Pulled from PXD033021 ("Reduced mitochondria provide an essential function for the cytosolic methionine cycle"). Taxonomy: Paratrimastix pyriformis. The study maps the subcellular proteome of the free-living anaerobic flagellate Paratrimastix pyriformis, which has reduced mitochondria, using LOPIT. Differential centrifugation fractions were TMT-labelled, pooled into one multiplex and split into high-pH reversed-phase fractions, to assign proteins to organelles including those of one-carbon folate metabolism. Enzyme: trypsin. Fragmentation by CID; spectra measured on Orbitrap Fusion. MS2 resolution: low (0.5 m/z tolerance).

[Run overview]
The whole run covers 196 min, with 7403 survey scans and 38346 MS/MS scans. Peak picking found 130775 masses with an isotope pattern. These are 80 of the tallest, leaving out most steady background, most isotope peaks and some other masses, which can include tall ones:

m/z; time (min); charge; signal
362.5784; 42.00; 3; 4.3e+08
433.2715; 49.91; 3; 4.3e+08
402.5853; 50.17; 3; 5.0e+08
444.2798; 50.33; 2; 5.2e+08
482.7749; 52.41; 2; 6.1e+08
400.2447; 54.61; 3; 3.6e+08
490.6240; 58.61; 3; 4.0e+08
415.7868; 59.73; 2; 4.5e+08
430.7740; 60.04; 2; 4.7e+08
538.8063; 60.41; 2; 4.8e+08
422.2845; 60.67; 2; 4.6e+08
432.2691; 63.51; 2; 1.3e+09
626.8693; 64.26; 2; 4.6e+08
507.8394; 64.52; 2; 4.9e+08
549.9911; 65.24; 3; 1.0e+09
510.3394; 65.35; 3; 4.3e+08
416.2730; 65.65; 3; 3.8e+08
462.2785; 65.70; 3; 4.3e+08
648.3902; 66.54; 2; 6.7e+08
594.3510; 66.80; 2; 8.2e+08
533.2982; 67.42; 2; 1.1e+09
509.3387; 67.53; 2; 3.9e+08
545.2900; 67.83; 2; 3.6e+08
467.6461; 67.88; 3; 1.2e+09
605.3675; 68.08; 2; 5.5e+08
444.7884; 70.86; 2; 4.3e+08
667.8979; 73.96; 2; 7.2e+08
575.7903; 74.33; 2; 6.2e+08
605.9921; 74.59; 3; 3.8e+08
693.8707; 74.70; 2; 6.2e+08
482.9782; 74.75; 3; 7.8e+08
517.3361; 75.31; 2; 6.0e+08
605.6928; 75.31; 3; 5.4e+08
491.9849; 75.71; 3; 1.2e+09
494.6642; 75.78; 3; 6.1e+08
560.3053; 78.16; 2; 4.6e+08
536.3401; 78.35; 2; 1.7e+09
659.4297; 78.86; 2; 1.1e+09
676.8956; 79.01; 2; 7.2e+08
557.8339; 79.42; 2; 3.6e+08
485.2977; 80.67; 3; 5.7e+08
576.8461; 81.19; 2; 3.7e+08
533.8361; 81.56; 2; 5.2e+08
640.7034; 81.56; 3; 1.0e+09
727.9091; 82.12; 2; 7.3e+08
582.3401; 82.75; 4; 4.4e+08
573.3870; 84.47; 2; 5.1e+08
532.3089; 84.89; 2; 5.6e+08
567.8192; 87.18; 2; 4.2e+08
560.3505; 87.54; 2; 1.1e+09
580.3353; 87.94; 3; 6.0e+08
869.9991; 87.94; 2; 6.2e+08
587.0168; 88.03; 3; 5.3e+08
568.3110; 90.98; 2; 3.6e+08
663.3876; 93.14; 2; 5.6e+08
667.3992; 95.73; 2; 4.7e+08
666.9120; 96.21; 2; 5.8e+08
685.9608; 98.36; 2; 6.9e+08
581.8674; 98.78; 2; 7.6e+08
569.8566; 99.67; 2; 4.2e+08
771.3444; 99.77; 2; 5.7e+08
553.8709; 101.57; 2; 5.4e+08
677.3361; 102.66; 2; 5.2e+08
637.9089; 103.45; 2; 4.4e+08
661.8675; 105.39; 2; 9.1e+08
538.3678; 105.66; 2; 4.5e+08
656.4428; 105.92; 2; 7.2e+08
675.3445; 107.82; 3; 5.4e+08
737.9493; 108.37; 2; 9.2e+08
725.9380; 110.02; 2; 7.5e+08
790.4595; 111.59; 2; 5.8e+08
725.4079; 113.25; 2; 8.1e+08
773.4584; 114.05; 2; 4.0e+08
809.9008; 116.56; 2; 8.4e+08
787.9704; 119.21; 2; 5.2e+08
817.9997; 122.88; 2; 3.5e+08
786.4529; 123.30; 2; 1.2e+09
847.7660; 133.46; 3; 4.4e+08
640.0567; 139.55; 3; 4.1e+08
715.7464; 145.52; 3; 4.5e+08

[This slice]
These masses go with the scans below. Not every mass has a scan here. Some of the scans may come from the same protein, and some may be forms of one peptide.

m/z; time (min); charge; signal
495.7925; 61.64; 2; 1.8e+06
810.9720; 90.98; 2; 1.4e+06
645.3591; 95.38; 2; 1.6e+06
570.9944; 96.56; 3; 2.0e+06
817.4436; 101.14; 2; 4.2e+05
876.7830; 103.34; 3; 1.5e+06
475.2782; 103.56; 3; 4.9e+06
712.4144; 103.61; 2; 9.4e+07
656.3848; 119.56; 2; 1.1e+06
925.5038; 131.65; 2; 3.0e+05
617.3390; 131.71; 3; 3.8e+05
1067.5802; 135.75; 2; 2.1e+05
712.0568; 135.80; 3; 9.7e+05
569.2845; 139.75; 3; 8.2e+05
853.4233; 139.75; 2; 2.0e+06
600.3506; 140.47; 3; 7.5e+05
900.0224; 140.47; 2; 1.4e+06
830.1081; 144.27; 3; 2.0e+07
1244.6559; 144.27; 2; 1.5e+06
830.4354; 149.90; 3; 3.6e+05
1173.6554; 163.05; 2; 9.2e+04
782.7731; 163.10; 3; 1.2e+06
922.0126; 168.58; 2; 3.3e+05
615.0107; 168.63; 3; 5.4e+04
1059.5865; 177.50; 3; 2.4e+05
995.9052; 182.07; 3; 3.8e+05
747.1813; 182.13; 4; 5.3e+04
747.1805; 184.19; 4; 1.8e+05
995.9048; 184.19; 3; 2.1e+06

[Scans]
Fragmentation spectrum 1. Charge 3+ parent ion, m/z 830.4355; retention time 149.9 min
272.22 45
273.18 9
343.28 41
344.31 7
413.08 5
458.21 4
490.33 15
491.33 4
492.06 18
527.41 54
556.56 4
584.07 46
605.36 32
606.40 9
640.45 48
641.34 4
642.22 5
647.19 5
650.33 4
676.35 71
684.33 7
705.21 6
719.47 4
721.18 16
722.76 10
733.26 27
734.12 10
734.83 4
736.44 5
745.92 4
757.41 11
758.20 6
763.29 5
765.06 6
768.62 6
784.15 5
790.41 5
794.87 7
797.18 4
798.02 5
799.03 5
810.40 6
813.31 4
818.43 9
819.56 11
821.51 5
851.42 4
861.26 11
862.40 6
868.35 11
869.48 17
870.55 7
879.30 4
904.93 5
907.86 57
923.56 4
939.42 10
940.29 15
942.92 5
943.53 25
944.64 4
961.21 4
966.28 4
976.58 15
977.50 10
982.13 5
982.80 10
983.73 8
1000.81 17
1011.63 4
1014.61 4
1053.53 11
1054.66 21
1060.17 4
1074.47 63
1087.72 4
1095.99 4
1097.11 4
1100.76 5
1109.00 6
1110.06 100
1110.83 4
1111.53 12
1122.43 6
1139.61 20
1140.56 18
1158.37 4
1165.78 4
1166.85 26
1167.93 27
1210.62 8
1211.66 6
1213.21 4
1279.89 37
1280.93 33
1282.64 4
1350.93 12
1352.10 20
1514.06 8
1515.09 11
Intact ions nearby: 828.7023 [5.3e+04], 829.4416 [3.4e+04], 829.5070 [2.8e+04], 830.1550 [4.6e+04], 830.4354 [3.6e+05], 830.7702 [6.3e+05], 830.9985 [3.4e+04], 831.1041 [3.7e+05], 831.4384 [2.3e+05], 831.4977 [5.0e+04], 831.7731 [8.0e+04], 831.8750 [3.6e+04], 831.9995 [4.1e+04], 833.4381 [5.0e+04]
Hits:
1. [TMT6plex]-IDPQ[Deamidated]GQIALLAYDQGADFAPR (confidence 75%)
2. [TMT6plex]-IDPQGQ[Deamidated]IALLAYDQGADFAPR (confidence 15%)
From: Uncharacterized protein (PAPYR_6508, A0ABQ8UHC5)
Assignments (best match):
272.22 → y2+
490.33 → y4+
605.36 → y5+
676.35 → y6+
976.58 → y9+
1139.61 → y10+
1210.62 → y11+
684.33 → b4+
869.48 → b6+
492.06 → b7++
1053.53 → b8+
1166.85 → b9+
584.07 → b9++
1279.89 → b10+
640.45 → b10++
1350.93 → b11+
757.41 → b12++
907.86 → b15++
1000.81 → b17++
1110.06 → b19++
527.41 → a3+
343.28 → y3+ or b1+
1074.47 → y20++ or b18++
491.33 → y4+ isotope
606.40 → y5+ isotope
870.55 → b6+ isotope
977.50 → y9+ isotope
1140.56 → y10+ isotope
1211.66 → y11+ isotope
1280.93 → b10+ isotope

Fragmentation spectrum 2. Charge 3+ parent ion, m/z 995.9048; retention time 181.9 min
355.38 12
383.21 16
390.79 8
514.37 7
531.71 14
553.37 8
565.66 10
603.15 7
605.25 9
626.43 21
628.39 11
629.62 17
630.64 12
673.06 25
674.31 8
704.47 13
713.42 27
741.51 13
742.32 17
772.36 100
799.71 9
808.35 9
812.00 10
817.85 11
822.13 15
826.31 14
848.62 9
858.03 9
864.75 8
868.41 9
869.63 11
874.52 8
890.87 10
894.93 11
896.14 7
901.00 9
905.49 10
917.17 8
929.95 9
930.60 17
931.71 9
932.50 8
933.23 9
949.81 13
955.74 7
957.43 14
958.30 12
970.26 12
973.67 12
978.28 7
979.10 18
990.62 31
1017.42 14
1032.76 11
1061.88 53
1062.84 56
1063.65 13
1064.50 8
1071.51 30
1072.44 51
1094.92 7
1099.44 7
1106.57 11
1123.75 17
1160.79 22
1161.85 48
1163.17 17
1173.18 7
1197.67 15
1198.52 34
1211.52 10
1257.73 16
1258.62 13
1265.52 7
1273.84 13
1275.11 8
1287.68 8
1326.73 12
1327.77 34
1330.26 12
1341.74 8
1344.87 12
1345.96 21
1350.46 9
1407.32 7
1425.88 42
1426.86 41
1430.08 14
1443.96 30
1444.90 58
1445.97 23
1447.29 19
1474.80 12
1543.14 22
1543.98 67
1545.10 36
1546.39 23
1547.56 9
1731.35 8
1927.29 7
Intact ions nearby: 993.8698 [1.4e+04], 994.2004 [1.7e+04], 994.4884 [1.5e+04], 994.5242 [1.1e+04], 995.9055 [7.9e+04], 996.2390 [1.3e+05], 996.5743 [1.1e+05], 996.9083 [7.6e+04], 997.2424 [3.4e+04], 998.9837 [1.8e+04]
Hits:
1. [TMT6plex]-VLALN[Deamidated]GASDWSVPTALVAPLHELLLR (confidence 90%)
From: Uncharacterized protein (PAPYR_6508, A0ABQ8UHC5)
Assignments:
514.37 → y4+
390.79 → y6++
990.62 → y8+
1061.88 → y9+
1160.79 → y10+
1273.84 → y11+
1543.14 → y14+
772.36 → y14++
741.51 → b5+
869.63 → b7+
1071.51 → b9+
1257.73 → b10+
1443.96 → b12+
973.67 → y8-NH3+
1326.73 → b11-H2O+
1425.88 → b12-H2O+
1163.17 → b21-H2O++
626.43 → b4+ or y5-NH3+
673.06 → y12++ or b11++
1327.77 → b11-NH3+ or y12-NH3+
1344.87 → y12+ or b11+
1258.62 → b10+ isotope
1426.86 → b12-H2O+ isotope

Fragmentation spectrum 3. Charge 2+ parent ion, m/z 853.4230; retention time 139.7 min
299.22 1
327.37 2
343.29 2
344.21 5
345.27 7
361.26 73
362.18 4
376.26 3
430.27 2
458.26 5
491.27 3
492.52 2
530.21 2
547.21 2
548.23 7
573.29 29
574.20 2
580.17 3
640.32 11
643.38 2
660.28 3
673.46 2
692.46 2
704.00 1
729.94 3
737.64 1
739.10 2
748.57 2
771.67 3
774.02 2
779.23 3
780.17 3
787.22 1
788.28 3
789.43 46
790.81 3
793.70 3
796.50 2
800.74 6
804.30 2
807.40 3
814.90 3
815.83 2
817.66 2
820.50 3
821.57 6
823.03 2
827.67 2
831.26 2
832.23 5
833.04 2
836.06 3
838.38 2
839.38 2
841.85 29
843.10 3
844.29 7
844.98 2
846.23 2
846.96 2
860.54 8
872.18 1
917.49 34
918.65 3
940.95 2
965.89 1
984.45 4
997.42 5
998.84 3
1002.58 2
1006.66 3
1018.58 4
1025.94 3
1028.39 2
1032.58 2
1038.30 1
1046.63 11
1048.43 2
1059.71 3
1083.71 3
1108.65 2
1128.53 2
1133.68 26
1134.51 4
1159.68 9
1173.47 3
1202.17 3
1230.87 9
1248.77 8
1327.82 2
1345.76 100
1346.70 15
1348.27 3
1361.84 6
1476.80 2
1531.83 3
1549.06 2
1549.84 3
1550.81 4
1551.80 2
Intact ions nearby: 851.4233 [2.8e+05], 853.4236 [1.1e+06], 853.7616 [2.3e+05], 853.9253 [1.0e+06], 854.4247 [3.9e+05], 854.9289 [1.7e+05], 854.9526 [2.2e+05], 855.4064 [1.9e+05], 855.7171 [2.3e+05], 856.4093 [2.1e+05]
Hits:
1. [TMT6plex]-DLDTDAWLADWR (confidence 99%)
From: Ubiquitin-activating enzyme E1 1 (PAPYR_7230, A0ABQ8UG07)
Assignments:
361.26 → y2+
547.21 → y4+
917.49 → y7+
1133.68 → y9+
1248.77 → y10+
1361.84 → y11+
345.27 → b1+
573.29 → b3+
789.43 → b5+
860.54 → b6+
1046.63 → b7+
1159.68 → b8+
1230.87 → b9+
1345.76 → b10+
1531.83 → b11+
344.21 → y2-NH3+
1327.82 → b10-H2O+
1018.58 → a7+
362.18 → y2+ isotope
574.20 → b3+ isotope
918.65 → y7+ isotope
1134.51 → y9+ isotope
1346.70 → b10+ isotope

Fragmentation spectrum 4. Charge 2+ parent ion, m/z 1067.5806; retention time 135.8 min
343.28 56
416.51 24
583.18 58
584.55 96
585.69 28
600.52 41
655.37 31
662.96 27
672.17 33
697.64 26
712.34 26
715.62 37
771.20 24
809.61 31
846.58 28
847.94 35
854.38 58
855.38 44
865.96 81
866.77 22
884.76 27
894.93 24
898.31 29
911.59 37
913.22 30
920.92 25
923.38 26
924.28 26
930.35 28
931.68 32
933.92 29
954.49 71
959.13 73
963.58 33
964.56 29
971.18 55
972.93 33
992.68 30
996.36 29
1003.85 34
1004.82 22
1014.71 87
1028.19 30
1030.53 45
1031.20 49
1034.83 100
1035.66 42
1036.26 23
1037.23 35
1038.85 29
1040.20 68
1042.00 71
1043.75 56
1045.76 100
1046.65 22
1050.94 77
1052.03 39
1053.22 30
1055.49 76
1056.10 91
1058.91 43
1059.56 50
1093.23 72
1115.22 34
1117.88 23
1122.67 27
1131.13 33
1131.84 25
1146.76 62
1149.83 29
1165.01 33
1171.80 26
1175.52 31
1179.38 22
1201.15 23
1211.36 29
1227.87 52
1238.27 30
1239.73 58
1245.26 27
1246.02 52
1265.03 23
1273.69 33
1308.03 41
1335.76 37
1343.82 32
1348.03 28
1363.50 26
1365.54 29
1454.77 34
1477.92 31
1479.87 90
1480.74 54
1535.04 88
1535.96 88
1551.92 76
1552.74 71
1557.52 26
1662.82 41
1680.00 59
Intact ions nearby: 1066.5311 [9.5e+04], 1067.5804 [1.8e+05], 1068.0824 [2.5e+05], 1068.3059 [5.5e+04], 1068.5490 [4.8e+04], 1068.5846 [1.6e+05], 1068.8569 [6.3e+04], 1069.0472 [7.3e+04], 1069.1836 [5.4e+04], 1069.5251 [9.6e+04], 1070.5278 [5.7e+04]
Hits:
1. [TMT6plex]-IIQAGGEC[Carbamidomethyl]ITFDQLALR (confidence 99%)
From: 60S ribosomal protein L18-2 (PAPYR_6502, A0ABQ8UIS3)
Assignments:
600.52 → y5+
715.62 → y6+
963.58 → y8+
1479.87 → y13+
343.28 → b1+
584.55 → b3+
655.37 → b4+
1171.80 → b9+
1535.04 → b12+
1662.82 → b13+
697.64 → y6-H2O+
712.34 → b5+ or y12++
1058.91 → prec-H2O++
585.69 → b3+ isotope
1480.74 → y13+ isotope
1535.96 → b12+ isotope

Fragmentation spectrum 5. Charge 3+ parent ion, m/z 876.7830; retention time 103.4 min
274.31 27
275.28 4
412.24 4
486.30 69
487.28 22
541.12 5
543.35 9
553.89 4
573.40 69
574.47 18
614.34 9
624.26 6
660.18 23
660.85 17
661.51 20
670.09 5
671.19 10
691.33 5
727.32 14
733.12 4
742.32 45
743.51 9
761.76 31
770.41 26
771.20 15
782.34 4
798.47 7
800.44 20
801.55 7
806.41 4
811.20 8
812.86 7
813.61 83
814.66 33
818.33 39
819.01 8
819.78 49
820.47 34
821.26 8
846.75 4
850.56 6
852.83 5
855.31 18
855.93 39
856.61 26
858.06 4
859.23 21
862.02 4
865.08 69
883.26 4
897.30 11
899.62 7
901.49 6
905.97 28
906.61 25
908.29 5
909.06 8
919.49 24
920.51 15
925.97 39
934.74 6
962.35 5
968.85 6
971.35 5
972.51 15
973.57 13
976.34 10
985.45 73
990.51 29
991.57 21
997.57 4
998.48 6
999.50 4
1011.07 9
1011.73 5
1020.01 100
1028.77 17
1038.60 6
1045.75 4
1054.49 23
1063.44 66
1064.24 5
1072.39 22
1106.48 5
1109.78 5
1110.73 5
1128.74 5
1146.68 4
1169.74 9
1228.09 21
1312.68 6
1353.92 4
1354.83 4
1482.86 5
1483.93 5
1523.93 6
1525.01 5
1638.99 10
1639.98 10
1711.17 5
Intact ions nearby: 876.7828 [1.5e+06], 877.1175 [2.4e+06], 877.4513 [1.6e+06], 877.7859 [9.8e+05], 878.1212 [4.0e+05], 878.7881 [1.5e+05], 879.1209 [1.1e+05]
Hits:
1. [TMT6plex]-LSLAGAAPQADEEGVATGTSSPDVR (confidence 99%)
From: Ubiquitin-activating enzyme E1 1 (PAPYR_7230, A0ABQ8UG07)
Assignments:
274.31 → y2+
486.30 → y4+
573.40 → y5+
660.18 → y6+
818.33 → y8+
919.49 → y9+
990.51 → y10+
1146.68 → y12+
543.35 → b3+
614.34 → b4+
813.61 → b7+
1038.60 → b9+
1109.78 → b10+
1353.92 → b12+
1482.86 → b13+
770.41 → b14++
1638.99 → b15+
819.78 → b15++
855.93 → b16++
905.97 → b17++
985.45 → b19++
1028.77 → b20++
1072.39 → b21++
1228.09 → b24++
800.44 → y8-H2O+
901.49 → y9-H2O+
972.51 → y10-H2O+
412.24 → b2-H2O+
811.20 → b15-H2O++
897.30 → b17-H2O++
1063.44 → b21-H2O++
742.32 → b13++ or b6+
761.76 → b14-H2O++ or y7+
487.28 → y4+ isotope
574.47 → y5+ isotope
801.55 → y8-H2O+ isotope
814.66 → b7+ isotope
920.51 → y9+ isotope
991.57 → y10+ isotope
1354.83 → b12+ isotope
1483.93 → b13+ isotope
1639.98 → b15+ isotope

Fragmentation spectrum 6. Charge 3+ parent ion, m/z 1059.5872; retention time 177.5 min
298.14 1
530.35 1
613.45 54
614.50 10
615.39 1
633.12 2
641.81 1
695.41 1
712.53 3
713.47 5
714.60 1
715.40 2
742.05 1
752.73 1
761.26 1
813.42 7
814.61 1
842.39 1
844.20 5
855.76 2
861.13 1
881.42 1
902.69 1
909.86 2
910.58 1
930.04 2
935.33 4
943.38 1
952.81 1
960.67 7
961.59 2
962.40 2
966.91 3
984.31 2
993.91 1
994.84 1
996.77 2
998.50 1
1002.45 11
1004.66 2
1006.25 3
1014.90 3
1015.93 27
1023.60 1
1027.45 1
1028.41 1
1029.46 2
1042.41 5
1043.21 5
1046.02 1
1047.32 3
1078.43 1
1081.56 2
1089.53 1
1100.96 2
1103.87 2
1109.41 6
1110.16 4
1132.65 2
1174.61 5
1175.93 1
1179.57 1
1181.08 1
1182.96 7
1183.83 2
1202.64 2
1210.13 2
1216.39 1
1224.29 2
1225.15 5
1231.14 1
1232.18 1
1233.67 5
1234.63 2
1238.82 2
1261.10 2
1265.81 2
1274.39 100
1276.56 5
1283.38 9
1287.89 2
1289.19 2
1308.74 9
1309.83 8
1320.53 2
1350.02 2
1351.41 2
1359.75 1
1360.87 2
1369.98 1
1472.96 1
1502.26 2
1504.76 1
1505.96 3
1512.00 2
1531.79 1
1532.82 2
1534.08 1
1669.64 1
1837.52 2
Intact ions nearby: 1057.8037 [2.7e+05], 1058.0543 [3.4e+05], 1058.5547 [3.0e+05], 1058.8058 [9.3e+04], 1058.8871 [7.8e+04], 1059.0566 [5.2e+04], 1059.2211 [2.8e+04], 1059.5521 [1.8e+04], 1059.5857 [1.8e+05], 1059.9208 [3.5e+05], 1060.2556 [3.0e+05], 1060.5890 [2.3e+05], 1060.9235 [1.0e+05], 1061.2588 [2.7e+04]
Hits:
1. [TMT6plex]-GVSELN[Deamidated]GQPPVPVTVLNADVFTVPIDLR (confidence 75%)
2. [TMT6plex]-GVSELNGQ[Deamidated]PPVPVTVLNADVFTVPIDLR (confidence 15%)
From: Ubiquitin-activating enzyme E1 1 (PAPYR_7230, A0ABQ8UG07)
Assignments (best match):
613.45 → y5+
712.53 → y6+
960.67 → y8+
935.33 → y17++
1081.56 → y20++
715.40 → b5+
1308.74 → b11+
1002.45 → b18++
1109.41 → b20++
1182.96 → b21++
844.20 → b15-H2O++
614.50 → y5+ isotope
961.59 → y8+ isotope
1309.83 → b11+ isotope

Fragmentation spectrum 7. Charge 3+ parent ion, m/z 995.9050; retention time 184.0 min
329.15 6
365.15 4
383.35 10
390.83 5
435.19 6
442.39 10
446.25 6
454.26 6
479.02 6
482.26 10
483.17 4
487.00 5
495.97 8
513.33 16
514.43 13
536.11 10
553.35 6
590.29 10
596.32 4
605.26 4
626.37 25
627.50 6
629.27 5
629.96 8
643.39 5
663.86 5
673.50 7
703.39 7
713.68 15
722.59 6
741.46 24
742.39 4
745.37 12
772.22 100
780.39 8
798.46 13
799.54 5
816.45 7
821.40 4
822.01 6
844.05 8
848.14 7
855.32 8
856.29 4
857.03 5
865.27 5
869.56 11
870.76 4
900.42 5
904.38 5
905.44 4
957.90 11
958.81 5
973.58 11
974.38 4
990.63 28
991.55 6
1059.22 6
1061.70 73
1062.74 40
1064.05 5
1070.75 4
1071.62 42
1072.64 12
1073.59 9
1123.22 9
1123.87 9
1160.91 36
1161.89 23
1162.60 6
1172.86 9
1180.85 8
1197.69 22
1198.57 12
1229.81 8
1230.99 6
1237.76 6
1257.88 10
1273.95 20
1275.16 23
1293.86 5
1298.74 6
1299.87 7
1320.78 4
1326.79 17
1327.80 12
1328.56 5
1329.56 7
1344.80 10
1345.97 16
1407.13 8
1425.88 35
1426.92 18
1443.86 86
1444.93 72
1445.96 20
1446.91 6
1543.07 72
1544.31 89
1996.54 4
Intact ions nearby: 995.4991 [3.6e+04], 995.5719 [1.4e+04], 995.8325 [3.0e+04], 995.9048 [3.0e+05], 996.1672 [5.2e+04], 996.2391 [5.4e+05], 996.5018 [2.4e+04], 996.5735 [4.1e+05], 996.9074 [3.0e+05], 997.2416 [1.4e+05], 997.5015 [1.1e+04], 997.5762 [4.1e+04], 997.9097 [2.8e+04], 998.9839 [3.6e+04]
Same precursor as scan 2, but 2 min later. Recurring here: scan 2's b10+, b12+, y8+, y9+, y10+, y11+, y14+ and y14++.
Hits:
1. [TMT6plex]-VLALN[Deamidated]GASDWSVPTALVAPLHELLLR (confidence 98%)
From: Uncharacterized protein (PAPYR_6508, A0ABQ8UHC5)
Assignments:
643.39 → y5+
780.39 → y6+
990.63 → y8+
495.97 → y8++
1061.70 → y9+
1160.91 → y10+
1273.95 → y11+
1543.07 → y14+
772.22 → y14++
865.27 → y16++
957.90 → y17++
1059.22 → y19++
1123.22 → y21++
1180.85 → y22++
1329.56 → y25++
329.15 → b1+
442.39 → b2+
513.33 → b3+
741.46 → b5+
798.46 → b6+
869.56 → b7+
1071.62 → b9+
1257.88 → b10+
1443.86 → b12+
383.35 → y3-H2O+
973.58 → y8-NH3+
1425.88 → b12-H2O+
848.14 → b15-H2O++
1229.81 → a10+
626.37 → b4+ or y5-NH3+
1326.79 → b11-H2O+ or y12-H2O+
1344.80 → y12+ or b11+
742.39 → b5+ isotope
799.54 → b6+ isotope
870.76 → b7+ isotope
991.55 → y8+ isotope
1062.74 → y9+ isotope
1072.64 → b9+ isotope
1161.89 → y10+ isotope
1426.92 → b12-H2O+ isotope
1444.93 → b12+ isotope

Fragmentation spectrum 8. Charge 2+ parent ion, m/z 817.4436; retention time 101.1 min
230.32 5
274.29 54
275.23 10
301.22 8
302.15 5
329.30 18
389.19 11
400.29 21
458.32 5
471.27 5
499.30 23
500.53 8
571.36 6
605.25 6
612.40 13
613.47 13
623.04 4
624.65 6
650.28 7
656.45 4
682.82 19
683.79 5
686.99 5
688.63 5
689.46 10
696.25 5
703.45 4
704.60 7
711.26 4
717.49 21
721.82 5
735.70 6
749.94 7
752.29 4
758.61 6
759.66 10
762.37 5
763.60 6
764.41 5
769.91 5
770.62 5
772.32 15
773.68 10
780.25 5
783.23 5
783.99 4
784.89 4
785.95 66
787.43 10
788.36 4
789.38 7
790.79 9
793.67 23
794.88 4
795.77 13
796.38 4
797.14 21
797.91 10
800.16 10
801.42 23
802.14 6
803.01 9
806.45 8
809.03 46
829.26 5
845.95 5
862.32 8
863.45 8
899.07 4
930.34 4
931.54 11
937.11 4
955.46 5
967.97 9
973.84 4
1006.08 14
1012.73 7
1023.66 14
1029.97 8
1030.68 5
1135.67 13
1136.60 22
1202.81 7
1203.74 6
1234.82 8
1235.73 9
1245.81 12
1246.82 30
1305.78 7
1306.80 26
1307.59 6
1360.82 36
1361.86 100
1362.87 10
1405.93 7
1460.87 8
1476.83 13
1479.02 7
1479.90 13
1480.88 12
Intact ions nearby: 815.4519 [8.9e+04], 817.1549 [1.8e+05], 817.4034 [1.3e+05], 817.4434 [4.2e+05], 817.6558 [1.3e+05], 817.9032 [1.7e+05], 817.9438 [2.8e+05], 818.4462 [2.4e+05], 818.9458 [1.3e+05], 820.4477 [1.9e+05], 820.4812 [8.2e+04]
Hits:
1. [TMT6plex]-VAVLC[Carbamidomethyl]GTVTDDVR (confidence 99%)
From: 60S ribosomal protein L18-2 (PAPYR_6502, A0ABQ8UIS3)
Assignments:
274.29 → y2+
389.19 → y3+
605.25 → y5+
862.32 → y8+
1135.67 → y10+
1234.82 → y11+
1305.78 → y12+
329.30 → b1+
400.29 → b2+
499.30 → b3+
612.40 → b4+
772.32 → b5+
1245.81 → b10+
1360.82 → b11+
787.43 → y7-H2O+
301.22 → a1+
471.27 → a3+

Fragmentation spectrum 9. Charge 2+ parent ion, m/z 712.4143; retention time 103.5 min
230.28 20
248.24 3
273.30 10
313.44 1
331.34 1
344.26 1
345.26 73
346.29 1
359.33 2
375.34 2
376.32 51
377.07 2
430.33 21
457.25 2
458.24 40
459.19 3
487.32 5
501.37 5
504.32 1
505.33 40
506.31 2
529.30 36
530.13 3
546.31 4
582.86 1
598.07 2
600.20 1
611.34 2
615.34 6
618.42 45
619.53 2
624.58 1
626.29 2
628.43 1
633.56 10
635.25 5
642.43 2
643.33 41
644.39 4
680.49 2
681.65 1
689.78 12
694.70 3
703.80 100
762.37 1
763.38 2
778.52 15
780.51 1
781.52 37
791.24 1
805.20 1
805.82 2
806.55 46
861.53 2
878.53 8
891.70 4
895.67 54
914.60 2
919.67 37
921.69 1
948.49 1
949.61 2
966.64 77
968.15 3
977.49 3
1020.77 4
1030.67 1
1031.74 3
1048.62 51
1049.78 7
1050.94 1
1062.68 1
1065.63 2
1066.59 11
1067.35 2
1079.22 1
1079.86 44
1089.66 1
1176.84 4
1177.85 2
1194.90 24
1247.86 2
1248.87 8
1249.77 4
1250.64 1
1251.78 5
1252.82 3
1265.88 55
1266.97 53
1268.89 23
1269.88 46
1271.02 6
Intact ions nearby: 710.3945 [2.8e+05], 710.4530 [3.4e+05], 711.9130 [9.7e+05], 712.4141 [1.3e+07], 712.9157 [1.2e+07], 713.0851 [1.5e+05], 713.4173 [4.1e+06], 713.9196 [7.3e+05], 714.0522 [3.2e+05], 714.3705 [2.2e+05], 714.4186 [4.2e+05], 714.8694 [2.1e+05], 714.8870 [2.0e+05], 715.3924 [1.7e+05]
Hits:
1. [TMT6plex]-DIANYLEK[TMT6plex] (confidence 99%)
From: Uncharacterized protein (PAPYR_6508, A0ABQ8UHC5)
Assignments:
376.32 → y1+
505.33 → y2+
618.42 → y3+
781.52 → y4+
895.67 → y5+
966.64 → y6+
1079.86 → y7+
345.26 → b1+
458.24 → b2+
529.30 → b3+
643.33 → b4+
806.55 → b5+
919.67 → b6+
1048.62 → b7+
487.32 → y2-H2O+
878.53 → y5-NH3+
1031.74 → b7-NH3+
430.33 → a2+
501.37 → a3+
615.34 → a4+
778.52 → a5+
703.80 → prec-H2O++
459.19 → b2+ isotope
506.31 → y2+ isotope
530.13 → b3+ isotope
619.53 → y3+ isotope
644.39 → b4+ isotope
1049.78 → b7+ isotope

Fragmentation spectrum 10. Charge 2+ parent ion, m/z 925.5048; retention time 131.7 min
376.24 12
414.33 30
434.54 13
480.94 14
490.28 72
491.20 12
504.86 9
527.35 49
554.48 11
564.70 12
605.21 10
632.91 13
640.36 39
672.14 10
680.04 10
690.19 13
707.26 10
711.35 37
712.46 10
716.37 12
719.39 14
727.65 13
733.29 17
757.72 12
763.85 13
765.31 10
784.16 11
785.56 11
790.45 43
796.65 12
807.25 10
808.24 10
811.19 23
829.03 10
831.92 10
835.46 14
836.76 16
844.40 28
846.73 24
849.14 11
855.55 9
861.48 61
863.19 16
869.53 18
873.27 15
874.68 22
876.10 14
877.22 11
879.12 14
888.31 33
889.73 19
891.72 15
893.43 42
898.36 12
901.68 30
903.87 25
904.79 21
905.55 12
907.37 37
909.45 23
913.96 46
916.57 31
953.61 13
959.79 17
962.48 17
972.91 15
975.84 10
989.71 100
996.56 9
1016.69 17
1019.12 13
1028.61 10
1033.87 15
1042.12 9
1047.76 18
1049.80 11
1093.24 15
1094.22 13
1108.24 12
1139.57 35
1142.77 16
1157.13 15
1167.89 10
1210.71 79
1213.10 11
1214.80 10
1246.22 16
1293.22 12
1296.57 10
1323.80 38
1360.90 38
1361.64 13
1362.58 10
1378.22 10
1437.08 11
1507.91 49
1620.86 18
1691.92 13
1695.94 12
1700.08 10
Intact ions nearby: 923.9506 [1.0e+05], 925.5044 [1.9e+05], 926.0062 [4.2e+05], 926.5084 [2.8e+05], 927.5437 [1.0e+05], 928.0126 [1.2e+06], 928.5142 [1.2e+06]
Hits:
1. [TMT6plex]-IALLAYDQGADFAPR (confidence 99%)
From: Uncharacterized protein (PAPYR_6508, A0ABQ8UHC5)
Assignments:
490.28 → y4+
605.21 → y5+
733.29 → y7+
861.48 → y8+
1139.57 → y10+
1210.71 → y11+
1323.80 → y12+
414.33 → b2+
527.35 → b3+
640.36 → b4+
711.35 → b5+
874.68 → b6+
989.71 → b7+
1360.90 → b11+
716.37 → y7-NH3+
846.73 → a6+
1507.91 → y14+ or b12+
916.57 → prec-H2O++
491.20 → y4+ isotope
712.46 → b5+ isotope

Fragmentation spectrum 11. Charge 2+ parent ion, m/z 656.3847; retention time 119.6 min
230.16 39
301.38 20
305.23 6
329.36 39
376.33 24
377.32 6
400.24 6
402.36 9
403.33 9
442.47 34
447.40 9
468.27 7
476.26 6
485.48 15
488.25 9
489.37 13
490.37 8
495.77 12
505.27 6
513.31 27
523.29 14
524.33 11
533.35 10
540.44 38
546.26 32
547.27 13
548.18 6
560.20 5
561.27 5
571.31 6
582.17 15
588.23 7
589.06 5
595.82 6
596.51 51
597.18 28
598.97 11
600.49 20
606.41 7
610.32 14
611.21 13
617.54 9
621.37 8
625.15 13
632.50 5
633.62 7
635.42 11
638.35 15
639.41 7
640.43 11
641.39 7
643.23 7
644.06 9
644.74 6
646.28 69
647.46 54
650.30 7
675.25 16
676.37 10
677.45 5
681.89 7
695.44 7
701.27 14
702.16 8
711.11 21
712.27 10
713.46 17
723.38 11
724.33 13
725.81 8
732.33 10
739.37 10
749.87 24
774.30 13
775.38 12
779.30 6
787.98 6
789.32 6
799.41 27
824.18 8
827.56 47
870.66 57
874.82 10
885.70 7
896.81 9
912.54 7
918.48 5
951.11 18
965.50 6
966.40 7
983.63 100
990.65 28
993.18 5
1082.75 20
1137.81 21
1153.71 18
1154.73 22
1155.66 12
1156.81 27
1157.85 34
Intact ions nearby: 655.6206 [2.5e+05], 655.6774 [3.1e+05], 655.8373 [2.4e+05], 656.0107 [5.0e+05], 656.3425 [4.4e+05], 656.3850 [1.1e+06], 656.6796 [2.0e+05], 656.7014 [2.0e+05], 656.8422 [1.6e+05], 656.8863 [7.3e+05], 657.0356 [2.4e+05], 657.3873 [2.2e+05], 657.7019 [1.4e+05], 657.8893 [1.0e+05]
Hits:
1. [TMT6plex]-VLASLNYFR (confidence 99%)
From: DUF4549 domain-containing protein (PAPYR_9468, A0ABQ8UAY0)
Assignments:
799.41 → y6+
870.66 → y7+
983.63 → y8+
329.36 → b1+
442.47 → b2+
513.31 → b3+
600.49 → b4+
713.46 → b5+
827.56 → b6+
990.65 → b7+
1137.81 → b8+
305.23 → y2-NH3+
468.27 → y3-NH3+
965.50 → y8-H2O+
301.38 → a1+
485.48 → a3+ or y3+

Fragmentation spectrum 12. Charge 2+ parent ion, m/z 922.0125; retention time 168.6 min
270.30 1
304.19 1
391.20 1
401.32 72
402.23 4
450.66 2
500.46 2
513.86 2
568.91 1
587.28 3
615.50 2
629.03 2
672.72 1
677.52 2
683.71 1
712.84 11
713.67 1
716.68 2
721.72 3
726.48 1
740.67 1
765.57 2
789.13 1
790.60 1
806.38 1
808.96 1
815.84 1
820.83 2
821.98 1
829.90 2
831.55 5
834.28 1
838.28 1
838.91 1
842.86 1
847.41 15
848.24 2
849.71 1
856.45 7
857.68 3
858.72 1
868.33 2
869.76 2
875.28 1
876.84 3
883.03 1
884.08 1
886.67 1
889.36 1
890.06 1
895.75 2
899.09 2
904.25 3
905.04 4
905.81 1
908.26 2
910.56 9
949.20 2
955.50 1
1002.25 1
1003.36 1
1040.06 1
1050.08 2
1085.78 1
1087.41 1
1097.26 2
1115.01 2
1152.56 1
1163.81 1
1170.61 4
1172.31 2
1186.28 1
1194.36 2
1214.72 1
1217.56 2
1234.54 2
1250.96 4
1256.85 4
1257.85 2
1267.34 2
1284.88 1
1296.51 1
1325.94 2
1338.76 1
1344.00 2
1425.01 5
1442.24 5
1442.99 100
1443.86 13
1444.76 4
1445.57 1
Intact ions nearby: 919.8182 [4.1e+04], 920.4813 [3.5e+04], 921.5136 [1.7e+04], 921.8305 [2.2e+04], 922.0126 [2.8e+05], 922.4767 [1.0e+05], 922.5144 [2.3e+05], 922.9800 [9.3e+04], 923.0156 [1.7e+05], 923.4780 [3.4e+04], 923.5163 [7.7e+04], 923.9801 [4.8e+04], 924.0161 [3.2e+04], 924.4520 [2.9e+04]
Hits:
1. [TMT6plex]-VLALNGASDWSVPTAL (confidence 99%)
From: Uncharacterized protein (PAPYR_6508, A0ABQ8UHC5)
Assignments:
401.32 → y4+
500.46 → y5+
587.28 → y6+
1256.85 → b10+
1344.00 → b11+
1442.99 → b12+
1425.01 → b12-H2O+
712.84 → a5+
402.23 → y4+ isotope
1257.85 → b10+ isotope
1443.86 → b12+ isotope

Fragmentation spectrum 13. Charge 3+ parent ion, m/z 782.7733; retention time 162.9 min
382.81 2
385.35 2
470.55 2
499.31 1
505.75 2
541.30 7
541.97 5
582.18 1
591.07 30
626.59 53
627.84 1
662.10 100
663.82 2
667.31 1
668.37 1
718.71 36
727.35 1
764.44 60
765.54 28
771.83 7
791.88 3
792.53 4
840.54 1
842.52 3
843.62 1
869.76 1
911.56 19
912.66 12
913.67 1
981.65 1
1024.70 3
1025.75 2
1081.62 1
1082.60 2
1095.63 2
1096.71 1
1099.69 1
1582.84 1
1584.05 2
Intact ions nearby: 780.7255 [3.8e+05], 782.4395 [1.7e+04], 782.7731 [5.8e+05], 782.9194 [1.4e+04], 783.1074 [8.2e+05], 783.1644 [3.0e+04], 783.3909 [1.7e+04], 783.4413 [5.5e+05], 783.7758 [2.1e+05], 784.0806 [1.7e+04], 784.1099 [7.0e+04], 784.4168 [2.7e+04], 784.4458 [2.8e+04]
Hits:
1. [TMT6plex]-DPATLDPAAVAALFPPANPLR (confidence 99%)
From: Ubiquitin-activating enzyme E1 1 (PAPYR_7230, A0ABQ8UG07)
Assignments:
385.35 → y3+
499.31 → y4+
764.44 → y7+
382.81 → y7++
911.56 → y8+
1024.70 → y9+
1095.63 → y10+
842.52 → b6+
1081.62 → b9+
541.30 → b9++
591.07 → b10++
626.59 → b11++
662.10 → b12++
718.71 → b13++
791.88 → b14++
765.54 → y7+ isotope
843.62 → b6+ isotope
912.66 → y8+ isotope
1025.75 → y9+ isotope
1096.71 → y10+ isotope

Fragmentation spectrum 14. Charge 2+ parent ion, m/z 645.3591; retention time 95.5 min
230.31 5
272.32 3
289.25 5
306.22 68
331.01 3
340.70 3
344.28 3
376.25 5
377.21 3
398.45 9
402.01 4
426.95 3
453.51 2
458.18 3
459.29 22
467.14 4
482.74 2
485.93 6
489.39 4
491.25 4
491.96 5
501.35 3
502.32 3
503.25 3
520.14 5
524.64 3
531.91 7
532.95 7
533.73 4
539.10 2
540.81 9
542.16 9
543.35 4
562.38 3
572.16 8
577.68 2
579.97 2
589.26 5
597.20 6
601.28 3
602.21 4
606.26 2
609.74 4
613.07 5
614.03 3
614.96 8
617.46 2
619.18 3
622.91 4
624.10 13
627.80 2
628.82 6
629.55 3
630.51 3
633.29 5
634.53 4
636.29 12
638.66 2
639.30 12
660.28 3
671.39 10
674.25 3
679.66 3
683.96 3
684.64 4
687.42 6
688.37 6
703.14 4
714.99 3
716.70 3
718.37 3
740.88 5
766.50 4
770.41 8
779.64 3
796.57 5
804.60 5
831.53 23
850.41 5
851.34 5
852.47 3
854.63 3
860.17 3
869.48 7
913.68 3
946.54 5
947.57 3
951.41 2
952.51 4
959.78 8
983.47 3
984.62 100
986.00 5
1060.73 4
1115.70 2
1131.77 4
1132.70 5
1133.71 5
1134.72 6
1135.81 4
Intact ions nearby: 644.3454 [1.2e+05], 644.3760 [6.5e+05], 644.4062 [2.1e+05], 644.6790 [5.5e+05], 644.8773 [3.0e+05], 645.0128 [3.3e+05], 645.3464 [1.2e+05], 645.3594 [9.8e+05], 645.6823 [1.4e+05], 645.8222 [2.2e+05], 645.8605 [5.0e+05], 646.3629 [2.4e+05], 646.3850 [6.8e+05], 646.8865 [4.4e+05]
Hits:
1. [TMT6plex]-GGDLVVVDMR (confidence 99%)
From: EF-hand domain-containing protein (PAPYR_755, A0ABQ8UZD1)
Assignments:
306.22 → y2+
718.37 → y6+
831.53 → y7+
946.54 → y8+
344.28 → b2+
459.29 → b3+
671.39 → b5+
770.41 → b6+
869.48 → b7+
984.62 → b8+
1115.70 → b9+
503.25 → y4-NH3+
636.29 → prec-H2O++
947.57 → y8+ isotope

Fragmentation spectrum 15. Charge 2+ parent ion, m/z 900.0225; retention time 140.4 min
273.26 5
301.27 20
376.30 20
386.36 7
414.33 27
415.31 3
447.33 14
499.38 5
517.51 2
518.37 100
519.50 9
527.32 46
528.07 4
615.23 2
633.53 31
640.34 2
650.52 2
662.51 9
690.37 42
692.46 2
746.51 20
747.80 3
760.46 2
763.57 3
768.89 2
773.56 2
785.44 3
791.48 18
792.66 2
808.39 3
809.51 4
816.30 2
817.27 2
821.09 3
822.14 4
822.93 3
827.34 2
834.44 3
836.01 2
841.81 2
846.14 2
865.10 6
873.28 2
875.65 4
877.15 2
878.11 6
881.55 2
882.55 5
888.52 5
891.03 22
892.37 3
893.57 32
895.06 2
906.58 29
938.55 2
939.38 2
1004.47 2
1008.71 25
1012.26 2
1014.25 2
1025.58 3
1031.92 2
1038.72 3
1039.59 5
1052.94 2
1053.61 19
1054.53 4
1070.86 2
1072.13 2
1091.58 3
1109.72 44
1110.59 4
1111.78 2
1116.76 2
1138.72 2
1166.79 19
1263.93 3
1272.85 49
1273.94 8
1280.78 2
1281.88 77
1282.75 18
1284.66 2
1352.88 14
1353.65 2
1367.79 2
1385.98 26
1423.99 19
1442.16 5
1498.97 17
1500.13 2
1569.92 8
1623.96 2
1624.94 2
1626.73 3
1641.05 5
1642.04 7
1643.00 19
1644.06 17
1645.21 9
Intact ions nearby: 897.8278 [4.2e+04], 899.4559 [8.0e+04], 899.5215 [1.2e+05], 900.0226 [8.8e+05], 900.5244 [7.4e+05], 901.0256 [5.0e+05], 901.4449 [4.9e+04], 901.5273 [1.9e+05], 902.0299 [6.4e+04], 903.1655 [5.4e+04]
Hits:
1. [TMT6plex]-ALLYTDFIDAAK[TMT6plex] (confidence 99%)
From: Ubiquitin-activating enzyme E1 1 (PAPYR_7230, A0ABQ8UG07)
Assignments:
376.30 → y1+
447.33 → y2+
518.37 → y3+
633.53 → y4+
746.51 → y5+
893.57 → y6+
1008.71 → y7+
1109.72 → y8+
1272.85 → y9+
1385.98 → y10+
1498.97 → y11+
301.27 → b1+
414.33 → b2+
527.32 → b3+
690.37 → b4+
791.48 → b5+
906.58 → b6+
1053.61 → b7+
1166.79 → b8+
1281.88 → b9+
1352.88 → b10+
1423.99 → b11+
875.65 → y6-H2O+
1091.58 → y8-H2O+
1367.79 → y10-H2O+
773.56 → b5-H2O+
888.52 → b6-H2O+
273.26 → a1+
386.36 → a2+
499.38 → a3+
662.51 → a4+
763.57 → a5+
1138.72 → a8+
891.03 → prec-H2O++
415.31 → b2+ isotope
519.50 → y3+ isotope
792.66 → b5+ isotope
1054.53 → b7+ isotope
1110.59 → y8+ isotope
1273.94 → y9+ isotope
1282.75 → b9+ isotope
1500.13 → y11+ isotope

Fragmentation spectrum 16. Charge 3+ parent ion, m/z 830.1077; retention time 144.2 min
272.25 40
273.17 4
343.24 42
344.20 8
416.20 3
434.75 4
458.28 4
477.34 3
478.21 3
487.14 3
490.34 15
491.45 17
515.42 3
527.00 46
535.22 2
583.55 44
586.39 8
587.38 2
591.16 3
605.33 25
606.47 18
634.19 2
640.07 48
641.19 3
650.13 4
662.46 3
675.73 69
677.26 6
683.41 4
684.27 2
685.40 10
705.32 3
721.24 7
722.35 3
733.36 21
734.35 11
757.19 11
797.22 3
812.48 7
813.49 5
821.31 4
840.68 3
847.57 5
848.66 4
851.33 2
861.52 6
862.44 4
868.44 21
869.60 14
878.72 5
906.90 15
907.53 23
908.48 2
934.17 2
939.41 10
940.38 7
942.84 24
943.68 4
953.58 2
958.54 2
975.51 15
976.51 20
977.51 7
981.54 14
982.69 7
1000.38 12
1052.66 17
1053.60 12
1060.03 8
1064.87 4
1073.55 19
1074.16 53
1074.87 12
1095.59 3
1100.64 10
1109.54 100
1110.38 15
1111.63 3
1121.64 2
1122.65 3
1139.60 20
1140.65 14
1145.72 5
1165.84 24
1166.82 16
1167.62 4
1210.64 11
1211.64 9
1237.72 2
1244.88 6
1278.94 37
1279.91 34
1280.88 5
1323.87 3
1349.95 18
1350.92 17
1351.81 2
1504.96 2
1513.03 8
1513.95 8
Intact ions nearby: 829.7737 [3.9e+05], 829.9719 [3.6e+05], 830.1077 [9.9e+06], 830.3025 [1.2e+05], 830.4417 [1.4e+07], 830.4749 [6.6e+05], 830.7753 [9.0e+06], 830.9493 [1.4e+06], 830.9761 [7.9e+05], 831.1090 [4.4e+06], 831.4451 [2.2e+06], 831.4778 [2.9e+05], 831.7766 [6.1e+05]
Relative to scan 10, the neutral mass is about 638.31 Da heavier. The peaks in common include that scan's y4+, y5+, y7+, y8+, y10+ and y11+. Moved by the same mass: that scan's b2+ to 1052.66 (b8+ here), b3+ to 1165.84 (b9+ here), b4+ to 1278.94 (b10+ here), b5+ to 1349.95 (b11+ here), b6+ to 1513.03 (b12+ here).
Hits:
1. [TMT6plex]-IDPQGQIALLAYDQGADFAPR (confidence 99%)
From: Uncharacterized protein (PAPYR_6508, A0ABQ8UHC5)
Assignments:
272.25 → y2+
343.24 → y3+
490.34 → y4+
605.33 → y5+
733.36 → y7+
861.52 → y8+
976.51 → y9+
1139.60 → y10+
1210.64 → y11+
662.46 → y12++
458.28 → b2+
683.41 → b4+
868.44 → b6+
981.54 → b7+
491.45 → b7++
1052.66 → b8+
527.00 → b8++
1165.84 → b9+
583.55 → b9++
1278.94 → b10+
640.07 → b10++
1349.95 → b11+
675.73 → b11++
1513.03 → b12+
757.19 → b12++
878.72 → b14++
906.90 → b15++
942.84 → b16++
1000.38 → b17++
1109.54 → b19++
958.54 → y9-H2O+
1073.55 → y20++ or b18++
734.35 → y7+ isotope
862.44 → y8+ isotope
869.60 → b6+ isotope
977.51 → y9+ isotope
982.69 → b7+ isotope
1053.60 → b8+ isotope
1140.65 → y10+ isotope
1166.82 → b9+ isotope
1211.64 → y11+ isotope
1279.91 → b10+ isotope
1350.92 → b11+ isotope
1513.95 → b12+ isotope

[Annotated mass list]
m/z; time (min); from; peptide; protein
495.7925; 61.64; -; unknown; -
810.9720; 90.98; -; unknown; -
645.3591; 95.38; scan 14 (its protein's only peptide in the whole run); [TMT6plex]-GGDLVVVDMR; EF-hand domain-containing protein (A0ABQ8UZD1) (rests on one peptide)
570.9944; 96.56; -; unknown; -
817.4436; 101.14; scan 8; [TMT6plex]-VAVLC[Carbamidomethyl]GTVTDDVR; 60S ribosomal protein L18-2 (A0ABQ8UIS3)
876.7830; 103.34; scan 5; [TMT6plex]-LSLAGAAPQADEEGVATGTSSPDVR; Ubiquitin-activating enzyme E1 1 (A0ABQ8UG07)
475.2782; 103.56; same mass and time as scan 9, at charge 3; [TMT6plex]-DIANYLEK[TMT6plex]; Uncharacterized protein (A0ABQ8UHC5)
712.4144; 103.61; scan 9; [TMT6plex]-DIANYLEK[TMT6plex]; Uncharacterized protein (A0ABQ8UHC5)
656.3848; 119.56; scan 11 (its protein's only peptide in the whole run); [TMT6plex]-VLASLNYFR; DUF4549 domain-containing protein (A0ABQ8UAY0) (rests on one peptide)
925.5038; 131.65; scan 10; [TMT6plex]-IALLAYDQGADFAPR; Uncharacterized protein (A0ABQ8UHC5)
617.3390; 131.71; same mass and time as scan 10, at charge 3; [TMT6plex]-IALLAYDQGADFAPR; Uncharacterized protein (A0ABQ8UHC5)
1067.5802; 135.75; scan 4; [TMT6plex]-IIQAGGEC[Carbamidomethyl]ITFDQLALR; 60S ribosomal protein L18-2 (A0ABQ8UIS3)
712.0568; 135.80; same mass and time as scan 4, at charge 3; [TMT6plex]-IIQAGGEC[Carbamidomethyl]ITFDQLALR; 60S ribosomal protein L18-2 (A0ABQ8UIS3)
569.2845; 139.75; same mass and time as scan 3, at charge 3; [TMT6plex]-DLDTDAWLADWR; Ubiquitin-activating enzyme E1 1 (A0ABQ8UG07)
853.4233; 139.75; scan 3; [TMT6plex]-DLDTDAWLADWR; Ubiquitin-activating enzyme E1 1 (A0ABQ8UG07)
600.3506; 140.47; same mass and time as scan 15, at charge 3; [TMT6plex]-ALLYTDFIDAAK[TMT6plex]; Ubiquitin-activating enzyme E1 1 (A0ABQ8UG07)
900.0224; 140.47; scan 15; [TMT6plex]-ALLYTDFIDAAK[TMT6plex]; Ubiquitin-activating enzyme E1 1 (A0ABQ8UG07)
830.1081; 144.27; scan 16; [TMT6plex]-IDPQGQIALLAYDQGADFAPR; Uncharacterized protein (A0ABQ8UHC5)
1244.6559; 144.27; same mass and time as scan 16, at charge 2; [TMT6plex]-IDPQGQIALLAYDQGADFAPR; Uncharacterized protein (A0ABQ8UHC5)
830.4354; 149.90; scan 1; [TMT6plex]-IDPQ[Deamidated]GQIALLAYDQGADFAPR (site uncertain); Uncharacterized protein (A0ABQ8UHC5)
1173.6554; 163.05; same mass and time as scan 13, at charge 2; [TMT6plex]-DPATLDPAAVAALFPPANPLR; Ubiquitin-activating enzyme E1 1 (A0ABQ8UG07)
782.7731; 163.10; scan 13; [TMT6plex]-DPATLDPAAVAALFPPANPLR; Ubiquitin-activating enzyme E1 1 (A0ABQ8UG07)
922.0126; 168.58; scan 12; [TMT6plex]-VLALNGASDWSVPTAL; Uncharacterized protein (A0ABQ8UHC5)
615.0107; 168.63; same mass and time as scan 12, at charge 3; [TMT6plex]-VLALNGASDWSVPTAL; Uncharacterized protein (A0ABQ8UHC5)
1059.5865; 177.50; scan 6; [TMT6plex]-GVSELN[Deamidated]GQPPVPVTVLNADVFTVPIDLR (site uncertain); Ubiquitin-activating enzyme E1 1 (A0ABQ8UG07)
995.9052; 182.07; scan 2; [TMT6plex]-VLALN[Deamidated]GASDWSVPTALVAPLHELLLR; Uncharacterized protein (A0ABQ8UHC5)
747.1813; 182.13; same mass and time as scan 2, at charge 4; [TMT6plex]-VLALN[Deamidated]GASDWSVPTALVAPLHELLLR; Uncharacterized protein (A0ABQ8UHC5)
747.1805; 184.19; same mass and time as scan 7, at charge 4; [TMT6plex]-VLALN[Deamidated]GASDWSVPTALVAPLHELLLR; Uncharacterized protein (A0ABQ8UHC5)
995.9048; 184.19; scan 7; [TMT6plex]-VLALN[Deamidated]GASDWSVPTALVAPLHELLLR; Uncharacterized protein (A0ABQ8UHC5)

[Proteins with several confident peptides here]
- Scans 1, 2, 7, 9, 10, 12 and 16: 5 peptides of Uncharacterized protein (PAPYR_6508, A0ABQ8UHC5). These scans cover residues 109-116, 166-186 and 310-335 of its 456 residues.
- Scans 3, 5, 6, 13 and 15: 5 peptides of Ubiquitin-activating enzyme E1 1 (PAPYR_7230, A0ABQ8UG07). These scans cover residues 179-206, 240-264, 752-763, 873-893 and 971-982 of its 1047 residues.
- Scans 4 and 8: 2 peptides of 60S ribosomal protein L18-2 (PAPYR_6502, A0ABQ8UIS3). These scans cover residues 155-167 and 189-205 of its 304 residues.